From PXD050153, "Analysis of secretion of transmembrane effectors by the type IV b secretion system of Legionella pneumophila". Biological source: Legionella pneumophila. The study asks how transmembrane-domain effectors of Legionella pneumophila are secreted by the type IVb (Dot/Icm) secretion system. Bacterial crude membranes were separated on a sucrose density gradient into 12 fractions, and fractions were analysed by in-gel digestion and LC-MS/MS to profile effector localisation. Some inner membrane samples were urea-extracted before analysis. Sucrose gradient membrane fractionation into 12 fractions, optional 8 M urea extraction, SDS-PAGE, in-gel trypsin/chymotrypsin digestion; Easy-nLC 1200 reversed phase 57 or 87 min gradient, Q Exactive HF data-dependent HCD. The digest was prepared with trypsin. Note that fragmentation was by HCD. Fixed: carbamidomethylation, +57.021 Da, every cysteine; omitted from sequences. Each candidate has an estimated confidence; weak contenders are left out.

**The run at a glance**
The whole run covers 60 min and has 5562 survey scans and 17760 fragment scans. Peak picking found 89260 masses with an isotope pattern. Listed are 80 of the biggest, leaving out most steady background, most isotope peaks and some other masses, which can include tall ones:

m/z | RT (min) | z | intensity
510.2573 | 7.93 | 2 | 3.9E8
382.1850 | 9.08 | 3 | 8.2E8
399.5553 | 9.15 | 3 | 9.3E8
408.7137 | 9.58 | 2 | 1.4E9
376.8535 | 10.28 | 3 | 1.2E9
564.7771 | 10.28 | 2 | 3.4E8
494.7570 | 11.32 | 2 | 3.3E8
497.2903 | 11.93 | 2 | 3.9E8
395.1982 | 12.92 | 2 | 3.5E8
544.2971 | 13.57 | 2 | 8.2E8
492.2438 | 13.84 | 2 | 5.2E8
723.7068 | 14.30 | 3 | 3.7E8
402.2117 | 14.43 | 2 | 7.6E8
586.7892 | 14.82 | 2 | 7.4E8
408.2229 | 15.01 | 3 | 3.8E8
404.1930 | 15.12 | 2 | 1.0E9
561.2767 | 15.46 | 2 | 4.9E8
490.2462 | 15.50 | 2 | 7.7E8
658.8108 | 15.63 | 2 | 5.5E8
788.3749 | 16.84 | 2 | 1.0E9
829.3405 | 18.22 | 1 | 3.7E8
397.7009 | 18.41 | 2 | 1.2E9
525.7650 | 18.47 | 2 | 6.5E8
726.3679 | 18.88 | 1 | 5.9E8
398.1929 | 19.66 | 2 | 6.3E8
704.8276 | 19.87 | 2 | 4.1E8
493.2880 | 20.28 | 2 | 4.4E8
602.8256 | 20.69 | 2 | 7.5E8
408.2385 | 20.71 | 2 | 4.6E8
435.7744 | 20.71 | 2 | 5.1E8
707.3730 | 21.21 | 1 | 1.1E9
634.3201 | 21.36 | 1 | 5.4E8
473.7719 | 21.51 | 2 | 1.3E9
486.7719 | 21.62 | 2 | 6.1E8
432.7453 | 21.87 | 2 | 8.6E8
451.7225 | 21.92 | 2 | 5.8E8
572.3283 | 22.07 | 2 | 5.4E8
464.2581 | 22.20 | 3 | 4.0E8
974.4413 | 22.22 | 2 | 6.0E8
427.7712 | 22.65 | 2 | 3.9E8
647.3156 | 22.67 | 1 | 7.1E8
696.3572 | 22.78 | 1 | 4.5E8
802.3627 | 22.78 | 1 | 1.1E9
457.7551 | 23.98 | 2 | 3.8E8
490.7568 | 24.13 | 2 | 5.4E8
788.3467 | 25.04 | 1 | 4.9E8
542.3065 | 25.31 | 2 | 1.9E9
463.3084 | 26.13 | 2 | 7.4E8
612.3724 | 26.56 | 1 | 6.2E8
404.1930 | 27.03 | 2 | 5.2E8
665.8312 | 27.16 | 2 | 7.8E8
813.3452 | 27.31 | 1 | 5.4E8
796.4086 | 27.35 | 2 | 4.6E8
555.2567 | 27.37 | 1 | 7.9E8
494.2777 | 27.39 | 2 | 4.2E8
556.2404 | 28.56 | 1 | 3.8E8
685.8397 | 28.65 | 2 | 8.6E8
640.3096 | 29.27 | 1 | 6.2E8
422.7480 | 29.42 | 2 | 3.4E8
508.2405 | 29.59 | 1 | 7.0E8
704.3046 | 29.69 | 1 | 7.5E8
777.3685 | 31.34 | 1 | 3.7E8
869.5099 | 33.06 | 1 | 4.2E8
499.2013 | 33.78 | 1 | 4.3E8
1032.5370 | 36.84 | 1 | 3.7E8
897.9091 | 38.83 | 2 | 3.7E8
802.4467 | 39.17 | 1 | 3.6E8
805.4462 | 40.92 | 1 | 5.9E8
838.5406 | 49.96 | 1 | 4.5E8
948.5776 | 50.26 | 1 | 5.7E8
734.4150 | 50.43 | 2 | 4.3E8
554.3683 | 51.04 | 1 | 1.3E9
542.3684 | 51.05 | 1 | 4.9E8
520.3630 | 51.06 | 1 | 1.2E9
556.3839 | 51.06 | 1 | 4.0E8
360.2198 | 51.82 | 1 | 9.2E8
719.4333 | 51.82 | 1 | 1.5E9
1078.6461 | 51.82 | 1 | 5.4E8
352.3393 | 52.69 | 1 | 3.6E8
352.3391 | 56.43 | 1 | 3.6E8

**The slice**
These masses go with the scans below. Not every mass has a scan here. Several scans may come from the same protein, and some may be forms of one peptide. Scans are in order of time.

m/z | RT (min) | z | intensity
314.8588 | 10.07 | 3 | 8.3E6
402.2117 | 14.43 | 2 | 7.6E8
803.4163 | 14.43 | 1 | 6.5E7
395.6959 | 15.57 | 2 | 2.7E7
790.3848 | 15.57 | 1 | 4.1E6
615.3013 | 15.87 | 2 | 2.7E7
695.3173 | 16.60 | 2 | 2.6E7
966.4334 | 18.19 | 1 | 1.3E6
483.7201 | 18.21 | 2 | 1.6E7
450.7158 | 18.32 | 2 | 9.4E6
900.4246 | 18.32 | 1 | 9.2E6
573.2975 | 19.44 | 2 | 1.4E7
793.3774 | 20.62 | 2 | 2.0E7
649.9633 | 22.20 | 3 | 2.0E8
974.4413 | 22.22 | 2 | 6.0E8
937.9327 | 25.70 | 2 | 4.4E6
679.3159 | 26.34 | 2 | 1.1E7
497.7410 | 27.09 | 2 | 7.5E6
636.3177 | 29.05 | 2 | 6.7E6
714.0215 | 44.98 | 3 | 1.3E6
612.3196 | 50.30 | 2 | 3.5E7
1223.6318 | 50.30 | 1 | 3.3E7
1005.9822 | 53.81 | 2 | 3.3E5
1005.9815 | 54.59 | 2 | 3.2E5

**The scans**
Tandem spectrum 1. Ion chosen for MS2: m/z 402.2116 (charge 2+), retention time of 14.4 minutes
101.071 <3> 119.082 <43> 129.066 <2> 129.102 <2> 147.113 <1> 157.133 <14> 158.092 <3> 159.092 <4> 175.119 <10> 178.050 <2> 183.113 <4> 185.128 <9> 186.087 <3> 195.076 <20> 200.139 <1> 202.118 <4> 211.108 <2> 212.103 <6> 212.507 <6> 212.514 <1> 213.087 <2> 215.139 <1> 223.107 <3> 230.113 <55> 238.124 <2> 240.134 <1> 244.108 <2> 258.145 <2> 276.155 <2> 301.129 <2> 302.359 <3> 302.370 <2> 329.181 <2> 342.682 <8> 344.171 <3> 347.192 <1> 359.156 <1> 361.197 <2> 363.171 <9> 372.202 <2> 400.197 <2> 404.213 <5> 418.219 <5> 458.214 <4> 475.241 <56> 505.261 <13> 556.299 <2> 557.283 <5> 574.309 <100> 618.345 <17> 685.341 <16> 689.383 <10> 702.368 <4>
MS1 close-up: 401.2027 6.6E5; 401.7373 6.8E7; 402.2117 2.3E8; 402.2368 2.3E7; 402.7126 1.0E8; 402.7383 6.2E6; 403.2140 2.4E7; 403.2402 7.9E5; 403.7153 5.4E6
Best match: TQVGGWR
Certainty: confident
Explained peaks: 175.119 y1, 361.197 y2, 418.219 y3, 475.241 y4, 238.124 y4++, 574.309 y5, 702.368 y6, 230.113 b2, 329.181 b3, 158.092 y1-NH3, 344.171 y2-NH3, 458.214 y4-NH3, 557.283 y5-NH3, 685.341 y6-NH3, 212.103 b2-H2O, 213.087 b2-NH3, 202.118 a2, 244.108 int GW, 301.129 int GGW, 400.197 int VGGW, 101.071 imm. Q, 159.092 imm. W

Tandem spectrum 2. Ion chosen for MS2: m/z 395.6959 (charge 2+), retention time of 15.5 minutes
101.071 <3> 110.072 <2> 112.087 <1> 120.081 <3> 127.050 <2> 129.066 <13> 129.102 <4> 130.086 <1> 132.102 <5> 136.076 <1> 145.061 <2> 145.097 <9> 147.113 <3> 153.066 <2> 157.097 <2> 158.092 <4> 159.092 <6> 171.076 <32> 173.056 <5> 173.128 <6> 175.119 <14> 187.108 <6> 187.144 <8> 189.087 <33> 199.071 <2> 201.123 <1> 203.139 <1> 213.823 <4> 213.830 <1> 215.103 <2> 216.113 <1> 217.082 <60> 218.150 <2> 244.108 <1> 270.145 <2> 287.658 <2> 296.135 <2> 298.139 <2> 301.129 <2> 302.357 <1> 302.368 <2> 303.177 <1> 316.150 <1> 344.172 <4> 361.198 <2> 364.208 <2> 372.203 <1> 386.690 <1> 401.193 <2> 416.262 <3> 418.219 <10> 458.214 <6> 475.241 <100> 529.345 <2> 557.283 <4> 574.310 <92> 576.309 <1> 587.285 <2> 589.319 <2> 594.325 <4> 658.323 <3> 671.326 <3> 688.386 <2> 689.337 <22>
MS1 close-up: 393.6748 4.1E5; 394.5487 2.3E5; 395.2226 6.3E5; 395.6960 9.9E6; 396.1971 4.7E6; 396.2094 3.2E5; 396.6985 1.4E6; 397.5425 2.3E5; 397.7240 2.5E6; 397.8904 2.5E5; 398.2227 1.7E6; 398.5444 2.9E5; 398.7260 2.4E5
Best match: TDVGGWR
Certainty: confident
Explained peaks: 175.119 y1, 361.198 y2, 418.219 y3, 475.241 y4, 574.310 y5, 287.658 y5++, 689.337 y6, 217.082 b2, 316.150 b3, 158.092 y1-NH3, 344.172 y2-NH3, 401.193 y3-NH3, 458.214 y4-NH3, 557.283 y5-NH3, 671.326 y6-H2O, 199.071 b2-H2O, 298.139 b3-H2O, 189.087 a2, 386.690 p-H2O++, 129.102 int VG-CO, 157.097 int VG, 187.108 int DV-CO, 215.103 int DV, 216.113 int GW-CO, 244.108 int GW, 301.129 int GGW, 112.087 imm. R-NH3, 159.092 imm. W

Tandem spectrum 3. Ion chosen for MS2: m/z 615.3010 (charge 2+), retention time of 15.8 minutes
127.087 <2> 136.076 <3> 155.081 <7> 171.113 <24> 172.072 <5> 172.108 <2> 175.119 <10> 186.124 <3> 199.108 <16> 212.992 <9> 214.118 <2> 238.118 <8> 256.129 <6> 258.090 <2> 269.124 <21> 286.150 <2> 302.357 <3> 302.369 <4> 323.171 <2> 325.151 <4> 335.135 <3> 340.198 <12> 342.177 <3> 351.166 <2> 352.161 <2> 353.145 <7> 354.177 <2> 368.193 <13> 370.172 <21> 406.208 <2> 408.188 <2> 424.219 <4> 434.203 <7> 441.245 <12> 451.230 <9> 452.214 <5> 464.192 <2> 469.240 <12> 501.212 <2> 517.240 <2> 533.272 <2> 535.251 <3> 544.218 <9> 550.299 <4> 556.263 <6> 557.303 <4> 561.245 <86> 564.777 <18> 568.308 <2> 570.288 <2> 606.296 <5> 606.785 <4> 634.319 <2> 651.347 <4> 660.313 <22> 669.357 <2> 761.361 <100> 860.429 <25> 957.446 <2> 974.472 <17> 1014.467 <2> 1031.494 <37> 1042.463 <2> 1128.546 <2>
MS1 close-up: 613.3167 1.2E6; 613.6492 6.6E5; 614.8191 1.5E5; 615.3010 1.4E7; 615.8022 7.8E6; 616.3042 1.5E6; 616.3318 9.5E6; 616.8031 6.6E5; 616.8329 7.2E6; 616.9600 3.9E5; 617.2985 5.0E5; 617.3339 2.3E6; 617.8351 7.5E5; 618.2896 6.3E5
Best match: TPGNVTVPCER
Certainty: confident
Explained peaks: 175.119 y1, 464.192 y3, 561.245 y4, 660.313 y5, 761.361 y6, 860.429 y7, 974.472 y8, 1031.494 y9, 1128.546 y10, 564.777 y10++, 199.108 b2, 256.129 b3, 370.172 b4, 469.240 b5, 570.288 b6, 669.357 b7, 286.150 y2-H2O, 544.218 y4-NH3, 957.446 y8-NH3, 1014.467 y9-NH3, 556.263 y10-NH3++, 238.118 b3-H2O, 352.161 b4-H2O, 353.145 b4-NH3, 451.230 b5-H2O, 452.214 b5-NH3, 651.347 b7-H2O, 171.113 a2, 342.177 a4, 441.245 a5, 606.296 p-H2O++, 606.785 p-NH3++, 127.087 int PG-CO, 155.081 int PG, 172.072 int GN, 186.124 int NV-CO, 214.118 int NV, 258.090 int PC, 269.124 int PGN, 368.193 int PGNV, 568.308 int PGNVTV

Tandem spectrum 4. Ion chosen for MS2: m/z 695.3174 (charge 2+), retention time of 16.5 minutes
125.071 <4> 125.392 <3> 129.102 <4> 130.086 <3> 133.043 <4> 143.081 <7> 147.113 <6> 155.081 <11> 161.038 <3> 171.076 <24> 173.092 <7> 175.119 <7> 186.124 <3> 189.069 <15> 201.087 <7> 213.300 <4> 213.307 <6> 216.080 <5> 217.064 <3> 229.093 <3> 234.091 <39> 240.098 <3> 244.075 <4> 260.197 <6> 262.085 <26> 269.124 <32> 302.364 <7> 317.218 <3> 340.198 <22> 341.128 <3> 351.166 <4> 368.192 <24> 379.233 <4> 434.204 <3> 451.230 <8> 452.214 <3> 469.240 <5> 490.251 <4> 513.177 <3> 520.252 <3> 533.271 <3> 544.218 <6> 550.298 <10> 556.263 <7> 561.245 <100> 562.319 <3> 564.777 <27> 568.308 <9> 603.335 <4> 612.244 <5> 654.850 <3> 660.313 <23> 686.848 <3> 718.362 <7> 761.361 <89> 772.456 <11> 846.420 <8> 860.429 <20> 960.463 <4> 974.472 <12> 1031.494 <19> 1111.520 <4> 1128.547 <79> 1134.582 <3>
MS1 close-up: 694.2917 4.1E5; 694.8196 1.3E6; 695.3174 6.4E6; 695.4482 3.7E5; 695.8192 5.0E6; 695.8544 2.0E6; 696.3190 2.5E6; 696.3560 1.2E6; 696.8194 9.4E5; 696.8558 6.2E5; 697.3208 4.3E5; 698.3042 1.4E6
Relative to scan 3, the neutral mass is about 160.03 Da heavier. Shared peaks include that scan's y4, y5, y6, y7, y8, y9, y10 and y10++.
Best match: CTPGNVTVPCER
Certainty: confident
Explained peaks: 175.119 y1, 561.245 y4, 660.313 y5, 761.361 y6, 860.429 y7, 974.472 y8, 1031.494 y9, 1128.547 y10, 564.777 y10++, 262.085 b2, 544.218 y4-NH3, 1111.520 y10-NH3, 556.263 y10-NH3++, 244.075 b2-H2O, 341.128 b3-H2O, 513.177 b5-NH3, 612.244 b6-NH3, 133.043 a1, 234.091 a2, 155.081 int PG, 269.124 int PGN, 368.192 int PGNV, 469.240 int PGNVT, 568.308 int PGNVTV

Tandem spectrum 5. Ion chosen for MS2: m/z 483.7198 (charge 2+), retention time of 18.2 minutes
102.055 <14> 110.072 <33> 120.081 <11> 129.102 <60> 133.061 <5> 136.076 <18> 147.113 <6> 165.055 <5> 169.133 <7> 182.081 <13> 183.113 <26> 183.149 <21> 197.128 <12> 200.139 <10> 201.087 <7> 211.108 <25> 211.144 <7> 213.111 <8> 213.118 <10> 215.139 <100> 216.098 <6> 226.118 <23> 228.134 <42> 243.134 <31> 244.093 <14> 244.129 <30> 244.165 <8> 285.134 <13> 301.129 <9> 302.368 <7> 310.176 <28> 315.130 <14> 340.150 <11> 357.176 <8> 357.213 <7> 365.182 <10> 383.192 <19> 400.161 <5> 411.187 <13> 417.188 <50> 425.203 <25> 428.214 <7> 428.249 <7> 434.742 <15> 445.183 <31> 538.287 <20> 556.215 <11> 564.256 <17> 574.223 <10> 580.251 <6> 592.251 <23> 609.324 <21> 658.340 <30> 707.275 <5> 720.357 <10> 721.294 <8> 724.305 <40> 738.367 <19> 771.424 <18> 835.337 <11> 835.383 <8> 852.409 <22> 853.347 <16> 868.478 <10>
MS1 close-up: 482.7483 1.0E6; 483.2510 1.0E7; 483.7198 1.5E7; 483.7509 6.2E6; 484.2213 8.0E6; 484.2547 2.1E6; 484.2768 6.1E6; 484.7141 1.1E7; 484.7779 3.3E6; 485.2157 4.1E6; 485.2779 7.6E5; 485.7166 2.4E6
Best match: LEGSYHFN
Certainty: confident
Explained peaks: 133.061 y1, 417.188 y3, 580.251 y4, 724.305 y6, 853.347 y7, 243.134 b2, 400.161 y3-NH3, 707.275 y6-NH3, 835.337 y7-H2O, 215.139 a2, 445.183 int GSYH, 102.055 imm. E, 110.072 imm. H, 120.081 imm. F, 136.076 imm. Y

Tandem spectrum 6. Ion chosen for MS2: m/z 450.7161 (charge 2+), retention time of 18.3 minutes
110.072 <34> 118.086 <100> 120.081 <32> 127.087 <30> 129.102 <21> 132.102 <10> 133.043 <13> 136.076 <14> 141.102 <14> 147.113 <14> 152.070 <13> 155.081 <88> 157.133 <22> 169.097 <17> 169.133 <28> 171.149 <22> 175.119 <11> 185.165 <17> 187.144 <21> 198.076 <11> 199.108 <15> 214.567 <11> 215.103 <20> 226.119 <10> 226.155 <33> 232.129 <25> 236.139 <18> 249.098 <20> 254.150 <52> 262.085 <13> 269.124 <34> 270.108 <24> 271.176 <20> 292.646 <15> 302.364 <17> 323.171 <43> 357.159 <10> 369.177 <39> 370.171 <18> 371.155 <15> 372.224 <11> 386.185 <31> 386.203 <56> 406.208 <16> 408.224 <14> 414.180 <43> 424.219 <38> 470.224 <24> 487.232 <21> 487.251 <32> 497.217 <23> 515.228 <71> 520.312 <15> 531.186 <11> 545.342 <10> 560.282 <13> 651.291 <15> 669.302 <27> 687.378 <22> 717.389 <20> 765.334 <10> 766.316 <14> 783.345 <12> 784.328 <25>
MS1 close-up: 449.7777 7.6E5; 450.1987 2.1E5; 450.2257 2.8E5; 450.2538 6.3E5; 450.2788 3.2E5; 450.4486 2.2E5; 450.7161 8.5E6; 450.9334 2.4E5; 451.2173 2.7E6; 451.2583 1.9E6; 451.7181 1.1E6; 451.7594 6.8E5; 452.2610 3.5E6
Best match: GPVCTPGNV
Certainty: confident
Explained peaks: 118.086 y1, 232.129 y2, 386.203 y4, 487.251 y5, 155.081 b2, 254.150 b3, 414.180 b4, 515.228 b5, 669.302 b7, 783.345 b8, 215.103 y2-NH3, 369.177 y4-NH3, 470.224 y5-NH3, 236.139 b3-H2O, 497.217 b5-H2O, 651.291 b7-H2O, 765.334 b8-H2O, 766.316 b8-NH3, 127.087 a2, 226.155 a3, 386.185 a4, 487.232 a5, 199.108 int TP, 262.085 int CT, 269.124 int PGN, 357.159 int PVC, 370.171 int TPGN, 133.043 imm. C(cam)

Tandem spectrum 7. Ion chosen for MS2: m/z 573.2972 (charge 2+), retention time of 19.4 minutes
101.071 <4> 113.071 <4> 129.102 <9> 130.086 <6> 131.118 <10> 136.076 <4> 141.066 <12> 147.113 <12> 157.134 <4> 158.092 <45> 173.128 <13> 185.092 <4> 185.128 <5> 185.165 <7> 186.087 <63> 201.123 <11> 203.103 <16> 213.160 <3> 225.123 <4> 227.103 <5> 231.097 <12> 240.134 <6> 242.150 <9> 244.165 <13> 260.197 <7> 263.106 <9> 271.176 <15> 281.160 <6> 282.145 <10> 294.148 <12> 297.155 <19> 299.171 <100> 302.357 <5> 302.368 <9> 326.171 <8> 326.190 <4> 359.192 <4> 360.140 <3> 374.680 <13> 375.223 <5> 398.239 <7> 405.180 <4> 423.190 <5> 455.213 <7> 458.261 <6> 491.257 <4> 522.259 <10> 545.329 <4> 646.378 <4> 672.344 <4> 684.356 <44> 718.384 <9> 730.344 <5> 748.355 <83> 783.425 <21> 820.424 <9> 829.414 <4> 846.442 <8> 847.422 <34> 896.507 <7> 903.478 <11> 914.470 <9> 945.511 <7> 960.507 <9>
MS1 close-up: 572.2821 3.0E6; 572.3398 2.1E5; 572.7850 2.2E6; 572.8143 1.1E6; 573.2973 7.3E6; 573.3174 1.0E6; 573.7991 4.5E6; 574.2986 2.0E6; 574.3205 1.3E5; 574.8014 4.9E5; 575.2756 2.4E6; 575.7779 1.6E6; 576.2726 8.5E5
Best match: NAIVPEVEM[Oxidation]K
Certainty: confident
Explained peaks: 147.113 y1, 294.148 y2, 423.190 y3, 522.259 y4, 748.355 y6, 374.680 y6++, 847.422 y7, 960.507 y8, 186.087 b2, 299.171 b3, 398.239 b4, 129.102 y1-H2O, 130.086 y1-NH3, 359.192 y3-CH4SO, 405.180 y3-H2O, 458.261 y4-CH4SO, 684.356 y6-CH4SO, 730.344 y6-H2O, 783.425 y7-CH4SO, 829.414 y7-H2O, 896.507 y8-CH4SO, 281.160 b3-H2O, 282.145 b3-NH3, 158.092 a2, 271.176 a3, 157.134 int AI-CO, 185.128 int AI, 185.165 int IV-CO, 213.160 int IV, 227.103 int PE, 326.171 int VPE, 455.213 int PEVE

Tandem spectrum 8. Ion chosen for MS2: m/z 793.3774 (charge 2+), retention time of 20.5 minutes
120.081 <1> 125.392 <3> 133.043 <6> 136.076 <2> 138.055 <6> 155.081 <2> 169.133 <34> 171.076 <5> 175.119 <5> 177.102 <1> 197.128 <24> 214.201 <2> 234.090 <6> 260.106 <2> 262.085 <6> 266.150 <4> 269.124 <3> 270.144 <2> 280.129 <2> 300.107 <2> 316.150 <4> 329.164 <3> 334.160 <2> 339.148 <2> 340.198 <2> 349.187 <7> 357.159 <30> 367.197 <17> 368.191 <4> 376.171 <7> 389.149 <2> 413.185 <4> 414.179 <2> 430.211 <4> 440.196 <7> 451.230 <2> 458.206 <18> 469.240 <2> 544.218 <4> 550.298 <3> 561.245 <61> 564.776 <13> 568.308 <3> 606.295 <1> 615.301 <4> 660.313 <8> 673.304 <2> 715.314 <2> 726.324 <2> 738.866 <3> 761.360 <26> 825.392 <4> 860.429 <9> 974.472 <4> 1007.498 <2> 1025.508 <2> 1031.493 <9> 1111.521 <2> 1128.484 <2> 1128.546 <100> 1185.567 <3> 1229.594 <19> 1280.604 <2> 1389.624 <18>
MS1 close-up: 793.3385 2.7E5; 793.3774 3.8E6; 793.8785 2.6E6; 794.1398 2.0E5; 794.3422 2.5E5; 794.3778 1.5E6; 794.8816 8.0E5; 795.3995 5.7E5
Compared with scan 4, the neutral mass is about 196.12 Da heavier. Shared peaks include scan 4's y4, y5, y6, y7, y8, y9, y10 and y10++. Moved by the same mass: that scan's b2 to 458.206 (b4 here).
Best match: PVCTPGNVTVPCER
Certainty: confident
Explained peaks: 175.119 y1, 561.245 y4, 660.313 y5, 761.360 y6, 860.429 y7, 974.472 y8, 1031.493 y9, 1128.546 y10, 564.776 y10++, 1229.594 y11, 615.301 y11++, 1389.624 y12, 197.128 b2, 357.159 b3, 458.206 b4, 726.324 b7, 825.392 b8, 1025.508 b10, 544.218 y4-NH3, 1111.521 y10-NH3, 606.295 y11-H2O++, 339.148 b3-H2O, 440.196 b4-H2O, 1007.498 b10-H2O, 169.133 a2, 329.164 a3, 430.211 a4, 155.081 int PG, 234.090 int CT-CO, 260.106 int VC, 262.085 int CT, 269.124 int PGN, 368.191 int PGNV, 469.240 int PGNVT, 568.308 int PGNVTV, 133.043 imm. C(cam)

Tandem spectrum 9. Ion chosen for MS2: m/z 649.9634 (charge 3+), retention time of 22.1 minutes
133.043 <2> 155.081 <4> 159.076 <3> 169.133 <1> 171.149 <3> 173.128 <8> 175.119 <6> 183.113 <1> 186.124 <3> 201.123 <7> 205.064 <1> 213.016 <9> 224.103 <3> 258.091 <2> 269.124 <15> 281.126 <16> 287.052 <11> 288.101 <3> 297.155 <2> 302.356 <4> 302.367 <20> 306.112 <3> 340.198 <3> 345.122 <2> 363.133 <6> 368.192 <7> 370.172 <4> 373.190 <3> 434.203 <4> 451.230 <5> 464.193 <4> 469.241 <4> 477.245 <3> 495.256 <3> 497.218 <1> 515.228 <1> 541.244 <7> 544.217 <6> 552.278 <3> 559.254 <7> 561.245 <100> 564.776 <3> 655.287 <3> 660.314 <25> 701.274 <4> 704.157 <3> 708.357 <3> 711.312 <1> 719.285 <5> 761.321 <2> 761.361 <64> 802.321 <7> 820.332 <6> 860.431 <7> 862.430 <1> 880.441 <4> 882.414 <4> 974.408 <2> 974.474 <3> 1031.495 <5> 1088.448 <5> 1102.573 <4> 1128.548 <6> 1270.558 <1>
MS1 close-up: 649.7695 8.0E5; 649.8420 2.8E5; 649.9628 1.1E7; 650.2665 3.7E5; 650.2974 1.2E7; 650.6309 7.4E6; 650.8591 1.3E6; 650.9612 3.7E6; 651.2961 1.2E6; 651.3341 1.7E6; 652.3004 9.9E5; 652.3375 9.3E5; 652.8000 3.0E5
Compared with scan 8, the neutral mass is about 362.13 Da heavier. The peaks in common include scan 8's y4, y5, y6, y7, y8, y9, y10 and y10++. Moved by the same mass: that scan's b2 to 559.254 (b6 here), b3 to 719.285 (b7 here), b4 to 820.332 (b8 here), b7 to 1088.448 (b11 here).
Best match: GTM[Oxidation]GPVCTPGNVTVPCER
Certainty: confident
Explained peaks: 175.119 y1, 464.193 y3, 561.245 y4, 281.126 y4++, 660.314 y5, 761.361 y6, 860.431 y7, 974.474 y8, 1031.495 y9, 1128.548 y10, 564.776 y10++, 159.076 b2, 306.112 b3, 363.133 b4, 559.254 b6, 719.285 b7, 820.332 b8, 974.408 b10, 1088.448 b11, 544.217 y4-NH3, 288.101 b3-H2O, 345.122 b4-H2O, 495.256 b6-CH4SO, 541.244 b6-H2O, 655.287 b7-CH4SO, 701.274 b7-H2O, 802.321 b8-H2O, 1270.558 b13-H2O, 155.081 int GP, 173.128 int VT-CO, 183.113 int VT-H2O, 201.123 int VT, 205.064 int M[Oxidation]G, 258.091 int PC, 269.124 int PGN, 368.192 int PGNV, 370.172 int TPGN, 469.241 int PGNVT, 133.043 imm. C(cam)

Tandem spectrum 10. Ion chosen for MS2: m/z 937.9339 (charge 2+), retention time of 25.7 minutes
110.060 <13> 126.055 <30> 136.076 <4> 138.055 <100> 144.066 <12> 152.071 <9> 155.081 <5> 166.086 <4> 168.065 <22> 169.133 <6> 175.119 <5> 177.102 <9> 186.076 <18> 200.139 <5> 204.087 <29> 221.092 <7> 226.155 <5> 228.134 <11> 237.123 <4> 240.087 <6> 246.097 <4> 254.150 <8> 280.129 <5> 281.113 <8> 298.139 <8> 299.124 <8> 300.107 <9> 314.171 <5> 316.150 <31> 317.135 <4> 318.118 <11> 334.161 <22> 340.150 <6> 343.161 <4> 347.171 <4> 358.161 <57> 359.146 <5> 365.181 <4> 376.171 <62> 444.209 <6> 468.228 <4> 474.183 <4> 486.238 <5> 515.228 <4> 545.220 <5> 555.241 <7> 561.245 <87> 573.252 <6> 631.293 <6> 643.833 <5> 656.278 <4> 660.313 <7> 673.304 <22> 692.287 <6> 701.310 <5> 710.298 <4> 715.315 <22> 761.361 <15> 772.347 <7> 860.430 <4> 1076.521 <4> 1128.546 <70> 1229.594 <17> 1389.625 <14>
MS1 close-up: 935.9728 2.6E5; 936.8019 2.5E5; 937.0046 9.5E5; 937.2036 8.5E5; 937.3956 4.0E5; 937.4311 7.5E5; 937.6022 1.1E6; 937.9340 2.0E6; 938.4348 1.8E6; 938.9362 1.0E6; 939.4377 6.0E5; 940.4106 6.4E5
Against scan 8, the neutral mass is about 289.11 Da heavier. Recurring here: that scan's y1, y4, y5, y6, y7, y10, y11 and y12. Shifted by that mass: scan 8's b2 to 486.238 (b5 here).
Best match: TMGPVCTPGNVTVPCER
Certainty: confident
Explained peaks: 175.119 y1, 561.245 y4, 660.313 y5, 761.361 y6, 860.430 y7, 1128.546 y10, 1229.594 y11, 1389.625 y12, 486.238 b5, 468.228 b5-H2O, 254.150 int GPV

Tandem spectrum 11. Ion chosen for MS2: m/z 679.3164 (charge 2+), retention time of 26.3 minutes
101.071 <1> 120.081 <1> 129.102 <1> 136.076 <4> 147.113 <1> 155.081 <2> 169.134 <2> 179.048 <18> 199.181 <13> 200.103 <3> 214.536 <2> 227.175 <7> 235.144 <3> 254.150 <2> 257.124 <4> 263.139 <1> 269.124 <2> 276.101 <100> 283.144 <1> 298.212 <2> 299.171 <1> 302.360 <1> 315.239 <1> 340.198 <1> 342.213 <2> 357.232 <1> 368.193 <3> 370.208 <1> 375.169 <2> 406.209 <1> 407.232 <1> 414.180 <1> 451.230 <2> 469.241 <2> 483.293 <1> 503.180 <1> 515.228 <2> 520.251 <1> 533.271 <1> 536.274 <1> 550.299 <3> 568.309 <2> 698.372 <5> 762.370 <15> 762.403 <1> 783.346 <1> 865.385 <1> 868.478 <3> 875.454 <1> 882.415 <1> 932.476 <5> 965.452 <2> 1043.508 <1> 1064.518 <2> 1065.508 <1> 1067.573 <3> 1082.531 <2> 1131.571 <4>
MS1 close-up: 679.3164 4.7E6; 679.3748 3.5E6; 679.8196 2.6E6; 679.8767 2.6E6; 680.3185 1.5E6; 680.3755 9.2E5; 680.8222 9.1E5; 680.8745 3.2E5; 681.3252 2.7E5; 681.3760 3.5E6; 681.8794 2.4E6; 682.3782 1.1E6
Relative to scan 6, this peptide measures about 457.20 Da heavier. Recurring here: scan 6's b2, b3, b4, b5 and b8.
Best match: GPVCTPGNVTVPC
Certainty: confident
Explained peaks: 179.048 y1, 276.101 y2, 375.169 y3, 155.081 b2, 254.150 b3, 414.180 b4, 515.228 b5, 783.346 b8, 882.415 b9, 1082.531 b11, 865.385 b9-NH3, 965.452 b10-H2O, 1064.518 b11-H2O, 1065.508 b11-NH3, 269.124 int PGN, 368.193 int PGNV, 469.241 int PGNVT, 568.309 int PGNVTV

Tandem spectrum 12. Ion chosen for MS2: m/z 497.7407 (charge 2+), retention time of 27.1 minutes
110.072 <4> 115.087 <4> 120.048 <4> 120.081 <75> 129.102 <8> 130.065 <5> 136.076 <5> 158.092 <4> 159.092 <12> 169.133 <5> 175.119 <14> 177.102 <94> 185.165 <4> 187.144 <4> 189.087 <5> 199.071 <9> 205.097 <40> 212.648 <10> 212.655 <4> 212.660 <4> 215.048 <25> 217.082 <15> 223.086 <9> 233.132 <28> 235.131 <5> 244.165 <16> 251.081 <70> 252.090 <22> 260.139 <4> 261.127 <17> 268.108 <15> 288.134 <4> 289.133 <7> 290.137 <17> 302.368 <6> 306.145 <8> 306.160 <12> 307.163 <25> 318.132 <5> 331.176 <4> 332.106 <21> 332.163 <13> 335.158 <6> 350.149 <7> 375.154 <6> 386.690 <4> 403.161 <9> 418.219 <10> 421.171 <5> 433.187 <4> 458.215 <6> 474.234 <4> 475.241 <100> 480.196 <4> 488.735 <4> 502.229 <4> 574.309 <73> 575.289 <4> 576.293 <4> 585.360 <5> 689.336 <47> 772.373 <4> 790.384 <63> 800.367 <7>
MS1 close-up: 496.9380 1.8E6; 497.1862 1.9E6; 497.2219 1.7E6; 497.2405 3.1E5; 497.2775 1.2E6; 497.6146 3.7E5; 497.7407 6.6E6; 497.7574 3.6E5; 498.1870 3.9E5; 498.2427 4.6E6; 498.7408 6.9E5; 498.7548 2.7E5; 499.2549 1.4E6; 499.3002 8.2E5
Compared with scan 2, the neutral mass is about 204.09 Da heavier. The peaks in common include that scan's y1, y3, y4, y5 and y6. Shifted by that mass: scan 2's b2 to 421.171 (b4 here).
Best match: GFTDVGGWR
Certainty: confident
Explained peaks: 175.119 y1, 418.219 y3, 475.241 y4, 574.309 y5, 689.336 y6, 790.384 y7, 205.097 b2, 306.145 b3, 421.171 b4, 158.092 y1-NH3, 458.215 y4-NH3, 772.373 y7-H2O, 386.690 y7-H2O++, 288.134 b3-H2O, 403.161 b4-H2O, 502.229 b5-H2O, 177.102 a2, 488.735 p-H2O++, 189.087 int TD-CO, 199.071 int TD-H2O, 217.082 int TD, 120.081 imm. F, 159.092 imm. W

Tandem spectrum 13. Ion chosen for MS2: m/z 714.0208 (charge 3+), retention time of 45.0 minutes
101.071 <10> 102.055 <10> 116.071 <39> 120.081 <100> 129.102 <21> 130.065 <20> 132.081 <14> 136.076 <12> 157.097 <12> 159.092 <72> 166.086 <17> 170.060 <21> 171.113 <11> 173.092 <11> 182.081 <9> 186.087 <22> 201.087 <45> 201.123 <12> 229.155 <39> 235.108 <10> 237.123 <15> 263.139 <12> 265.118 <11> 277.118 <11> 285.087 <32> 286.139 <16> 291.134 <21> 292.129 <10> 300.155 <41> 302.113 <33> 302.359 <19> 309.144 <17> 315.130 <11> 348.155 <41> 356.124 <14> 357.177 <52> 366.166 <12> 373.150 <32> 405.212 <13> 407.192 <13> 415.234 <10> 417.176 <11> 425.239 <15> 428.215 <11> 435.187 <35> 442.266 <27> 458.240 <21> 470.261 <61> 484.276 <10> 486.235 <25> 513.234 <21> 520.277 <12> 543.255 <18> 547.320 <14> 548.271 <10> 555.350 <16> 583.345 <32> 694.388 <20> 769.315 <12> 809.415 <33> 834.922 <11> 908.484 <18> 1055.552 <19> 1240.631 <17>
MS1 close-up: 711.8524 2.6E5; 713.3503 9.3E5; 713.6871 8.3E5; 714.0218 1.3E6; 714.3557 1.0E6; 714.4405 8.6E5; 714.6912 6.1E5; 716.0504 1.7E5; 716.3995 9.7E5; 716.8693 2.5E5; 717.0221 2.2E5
Best match: WDAVNAELGQFVDFSANKK at M+1
Certainty: leaning
Alternative assignments: WDAVN[Deamidated]AELGQFVDFSANKK - doubtful
Explained peaks (first sequence): 547.320 y5, 694.388 y6, 809.415 y7, 405.212 y7++, 908.484 y8, 1055.552 y9, 1240.631 y11, 302.113 b2, 373.150 b3, 129.102 y1-H2O, 769.315 b7-NH3, 286.139 int DAV, 300.155 int ELG, 315.130 int NAE, 428.215 int NAEL, 101.071 imm. Q, 102.055 imm. E, 120.081 imm. F, 159.092 imm. W

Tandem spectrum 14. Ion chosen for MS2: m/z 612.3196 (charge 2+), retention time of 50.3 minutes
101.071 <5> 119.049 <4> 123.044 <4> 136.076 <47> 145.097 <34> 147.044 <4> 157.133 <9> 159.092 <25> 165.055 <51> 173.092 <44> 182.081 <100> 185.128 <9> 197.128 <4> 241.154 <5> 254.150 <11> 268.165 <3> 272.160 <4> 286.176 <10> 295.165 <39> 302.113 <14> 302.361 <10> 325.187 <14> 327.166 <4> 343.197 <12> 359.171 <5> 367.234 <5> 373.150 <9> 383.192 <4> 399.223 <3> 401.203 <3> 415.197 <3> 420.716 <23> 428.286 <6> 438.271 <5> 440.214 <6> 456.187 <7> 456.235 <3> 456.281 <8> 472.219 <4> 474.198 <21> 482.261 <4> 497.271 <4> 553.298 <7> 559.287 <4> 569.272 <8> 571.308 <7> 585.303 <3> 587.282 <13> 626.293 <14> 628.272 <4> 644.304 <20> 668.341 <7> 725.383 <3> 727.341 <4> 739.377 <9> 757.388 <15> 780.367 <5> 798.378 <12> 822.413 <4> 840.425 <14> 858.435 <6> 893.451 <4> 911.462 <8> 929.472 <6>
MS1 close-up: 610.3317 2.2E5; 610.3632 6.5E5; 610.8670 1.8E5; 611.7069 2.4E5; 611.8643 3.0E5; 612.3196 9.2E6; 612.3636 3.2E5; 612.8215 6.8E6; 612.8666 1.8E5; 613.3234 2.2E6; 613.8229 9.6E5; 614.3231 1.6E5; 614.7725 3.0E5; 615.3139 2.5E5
Best match: TAWDIGITALY
Certainty: confident
Explained peaks: 182.081 y1, 295.165 y2, 173.092 b2, 359.171 b3, 474.198 b4, 587.282 b5, 644.304 b6, 757.388 b7, 858.435 b8, 929.472 b9, 456.187 b4-H2O, 569.272 b5-H2O, 626.293 b6-H2O, 739.377 b7-H2O, 840.425 b8-H2O, 911.462 b9-H2O, 145.097 a2, 559.287 a5, 157.133 int AL-CO, 185.128 int AL, 254.150 int GIT-H2O, 268.165 int ITA-H2O, 272.160 int GIT, 286.176 int ITA, 302.113 int WD, 343.197 int GITA, 373.150 int AWD, 399.223 int DIGI, 415.197 int WDI, 472.219 int WDIG, 136.076 imm. Y, 159.092 imm. W

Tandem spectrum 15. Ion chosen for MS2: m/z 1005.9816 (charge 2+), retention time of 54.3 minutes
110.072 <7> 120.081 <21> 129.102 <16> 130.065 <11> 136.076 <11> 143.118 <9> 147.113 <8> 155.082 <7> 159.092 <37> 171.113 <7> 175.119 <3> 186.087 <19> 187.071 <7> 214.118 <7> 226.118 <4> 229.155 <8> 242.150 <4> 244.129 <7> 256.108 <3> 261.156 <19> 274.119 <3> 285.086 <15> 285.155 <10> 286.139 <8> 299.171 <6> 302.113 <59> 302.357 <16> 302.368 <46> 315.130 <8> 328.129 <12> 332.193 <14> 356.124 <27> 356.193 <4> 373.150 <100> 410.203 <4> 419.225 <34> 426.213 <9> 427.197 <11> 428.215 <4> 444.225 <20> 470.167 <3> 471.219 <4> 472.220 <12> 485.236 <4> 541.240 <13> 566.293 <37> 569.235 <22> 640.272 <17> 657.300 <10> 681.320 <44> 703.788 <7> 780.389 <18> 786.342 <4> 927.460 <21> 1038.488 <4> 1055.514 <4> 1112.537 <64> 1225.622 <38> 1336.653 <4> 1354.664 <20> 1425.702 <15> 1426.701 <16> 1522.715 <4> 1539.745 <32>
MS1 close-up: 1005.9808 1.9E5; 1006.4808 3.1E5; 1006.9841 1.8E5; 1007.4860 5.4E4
Best match: WDAVNAELGQFVDFSANK
Certainty: confident
Explained peaks: 147.113 y1, 261.156 y2, 332.193 y3, 419.225 y4, 566.293 y5, 681.320 y6, 780.389 y7, 927.460 y8, 1055.514 y9, 1112.537 y10, 1225.622 y11, 1354.664 y12, 1425.702 y13, 1539.745 y14, 302.113 b2, 373.150 b3, 472.220 b4, 657.300 b6, 786.342 b7, 129.102 y1-H2O, 244.129 y2-NH3, 1038.488 y9-NH3, 1336.653 y12-H2O, 1522.715 y14-NH3, 569.235 b5-NH3, 640.272 b6-NH3, 274.119 a2, 444.225 a4, 143.118 int AV-CO, 171.113 int AV, 186.087 int NA, 187.071 int DA, 214.118 int VN, 285.155 int AVN, 286.139 int DAV, 299.171 int LGQ, 315.130 int NAE, 356.193 int AVNA, 428.215 int NAEL, 120.081 imm. F, 159.092 imm. W, 1426.701 y13 13C

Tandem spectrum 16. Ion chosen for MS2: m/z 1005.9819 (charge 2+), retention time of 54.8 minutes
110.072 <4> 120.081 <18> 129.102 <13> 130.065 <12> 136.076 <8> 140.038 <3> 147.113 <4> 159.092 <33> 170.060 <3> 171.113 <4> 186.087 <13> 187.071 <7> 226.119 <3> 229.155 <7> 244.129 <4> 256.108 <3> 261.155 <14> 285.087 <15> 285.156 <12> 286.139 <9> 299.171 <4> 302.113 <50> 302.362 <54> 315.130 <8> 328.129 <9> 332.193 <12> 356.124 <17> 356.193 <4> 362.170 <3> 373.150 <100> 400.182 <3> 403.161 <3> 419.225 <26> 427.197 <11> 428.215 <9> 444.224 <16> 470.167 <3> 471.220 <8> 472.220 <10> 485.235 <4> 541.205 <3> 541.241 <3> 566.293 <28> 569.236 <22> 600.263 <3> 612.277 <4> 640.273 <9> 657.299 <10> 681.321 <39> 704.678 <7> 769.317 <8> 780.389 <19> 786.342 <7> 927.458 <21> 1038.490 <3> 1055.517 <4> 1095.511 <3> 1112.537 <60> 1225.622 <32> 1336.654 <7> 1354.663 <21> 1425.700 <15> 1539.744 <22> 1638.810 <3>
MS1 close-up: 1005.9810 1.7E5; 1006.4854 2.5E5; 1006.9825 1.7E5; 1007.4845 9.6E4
The same precursor as scan 15. Shared peaks include that scan's y7, y8, y9, y10, y11, y12, y13 and y14.
Best match: WDAVNAELGQFVDFSANK
Certainty: confident
Explained peaks: 147.113 y1, 261.155 y2, 332.193 y3, 419.225 y4, 566.293 y5, 681.321 y6, 780.389 y7, 927.458 y8, 1055.517 y9, 1112.537 y10, 1225.622 y11, 1354.663 y12, 1425.700 y13, 1539.744 y14, 1638.810 y15, 302.113 b2, 373.150 b3, 472.220 b4, 657.299 b6, 786.342 b7, 129.102 y1-H2O, 244.129 y2-NH3, 1038.490 y9-NH3, 1095.511 y10-NH3, 1336.654 y12-H2O, 569.236 b5-NH3, 640.273 b6-NH3, 769.317 b7-NH3, 444.224 a4, 171.113 int AV, 186.087 int NA, 187.071 int DA, 285.156 int AVN, 286.139 int DAV, 299.171 int LGQ, 315.130 int NAE, 356.193 int AVNA, 362.170 int FVD, 400.182 int DAVN, 428.215 int NAEL, 120.081 imm. F, 159.092 imm. W

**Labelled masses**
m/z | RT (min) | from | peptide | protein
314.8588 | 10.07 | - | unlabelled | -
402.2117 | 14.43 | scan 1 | TQVGGWR | Major outer membrane protein (Q5ZRC1)
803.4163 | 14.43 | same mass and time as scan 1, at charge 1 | TQVGGWR | Major outer membrane protein (Q5ZRC1)
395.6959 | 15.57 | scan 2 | TDVGGWR | a variant or close relative of Major outer membrane protein (Q5ZRC1)
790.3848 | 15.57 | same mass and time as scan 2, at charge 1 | TDVGGWR | a variant or close relative of Major outer membrane protein (Q5ZRC1)
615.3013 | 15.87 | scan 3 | TPGNVTVPCER | Major outer membrane protein (Q5ZRC1)
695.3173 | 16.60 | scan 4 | CTPGNVTVPCER | Major outer membrane protein (Q5ZRC1)
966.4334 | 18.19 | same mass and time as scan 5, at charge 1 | LEGSYHFN | Major outer membrane protein (Q5ZRC1)
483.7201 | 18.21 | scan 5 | LEGSYHFN | Major outer membrane protein (Q5ZRC1)
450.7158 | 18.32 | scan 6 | GPVCTPGNV | Major outer membrane protein (Q5ZRC1)
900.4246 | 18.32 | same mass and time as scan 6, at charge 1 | GPVCTPGNV | Major outer membrane protein (Q5ZRC1)
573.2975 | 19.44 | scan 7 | NAIVPEVEM[Oxidation]K | a variant or close relative of Major outer membrane protein (Q5ZRC1)
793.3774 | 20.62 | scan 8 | PVCTPGNVTVPCER | Major outer membrane protein (Q5ZRC1)
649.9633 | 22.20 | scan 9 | GTM[Oxidation]GPVCTPGNVTVPCER | Major outer membrane protein (Q5ZRC1)
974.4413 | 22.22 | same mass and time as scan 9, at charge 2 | GTM[Oxidation]GPVCTPGNVTVPCER | Major outer membrane protein (Q5ZRC1)
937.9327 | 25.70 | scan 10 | TMGPVCTPGNVTVPCER | Major outer membrane protein (Q5ZRC1)
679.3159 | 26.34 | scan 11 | GPVCTPGNVTVPC | Major outer membrane protein (Q5ZRC1)
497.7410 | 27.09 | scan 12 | GFTDVGGWR | a variant or close relative of Major outer membrane protein (Q5ZRC1)
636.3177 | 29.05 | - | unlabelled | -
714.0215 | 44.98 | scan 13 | WDAVNAELGQFVDFSANKK at M+1 (modification uncertain) | Major outer membrane protein (Q5ZRC1)
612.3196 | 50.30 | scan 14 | TAWDIGITALY | Major outer membrane protein (Q5ZRC1)
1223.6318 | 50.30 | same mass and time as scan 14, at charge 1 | TAWDIGITALY | Major outer membrane protein (Q5ZRC1)
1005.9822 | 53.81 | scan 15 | WDAVNAELGQFVDFSANK | Major outer membrane protein (Q5ZRC1)
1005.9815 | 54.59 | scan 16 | WDAVNAELGQFVDFSANK | Major outer membrane protein (Q5ZRC1)

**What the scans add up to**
- Scans 1, 2, 3, 4, 5, 6, 7, 8, 9, 10, 11, 12, 13, 14, 15 and 16: 15 peptides of Major outer membrane protein (lpg2961, Q5ZRC1) or of its close relatives.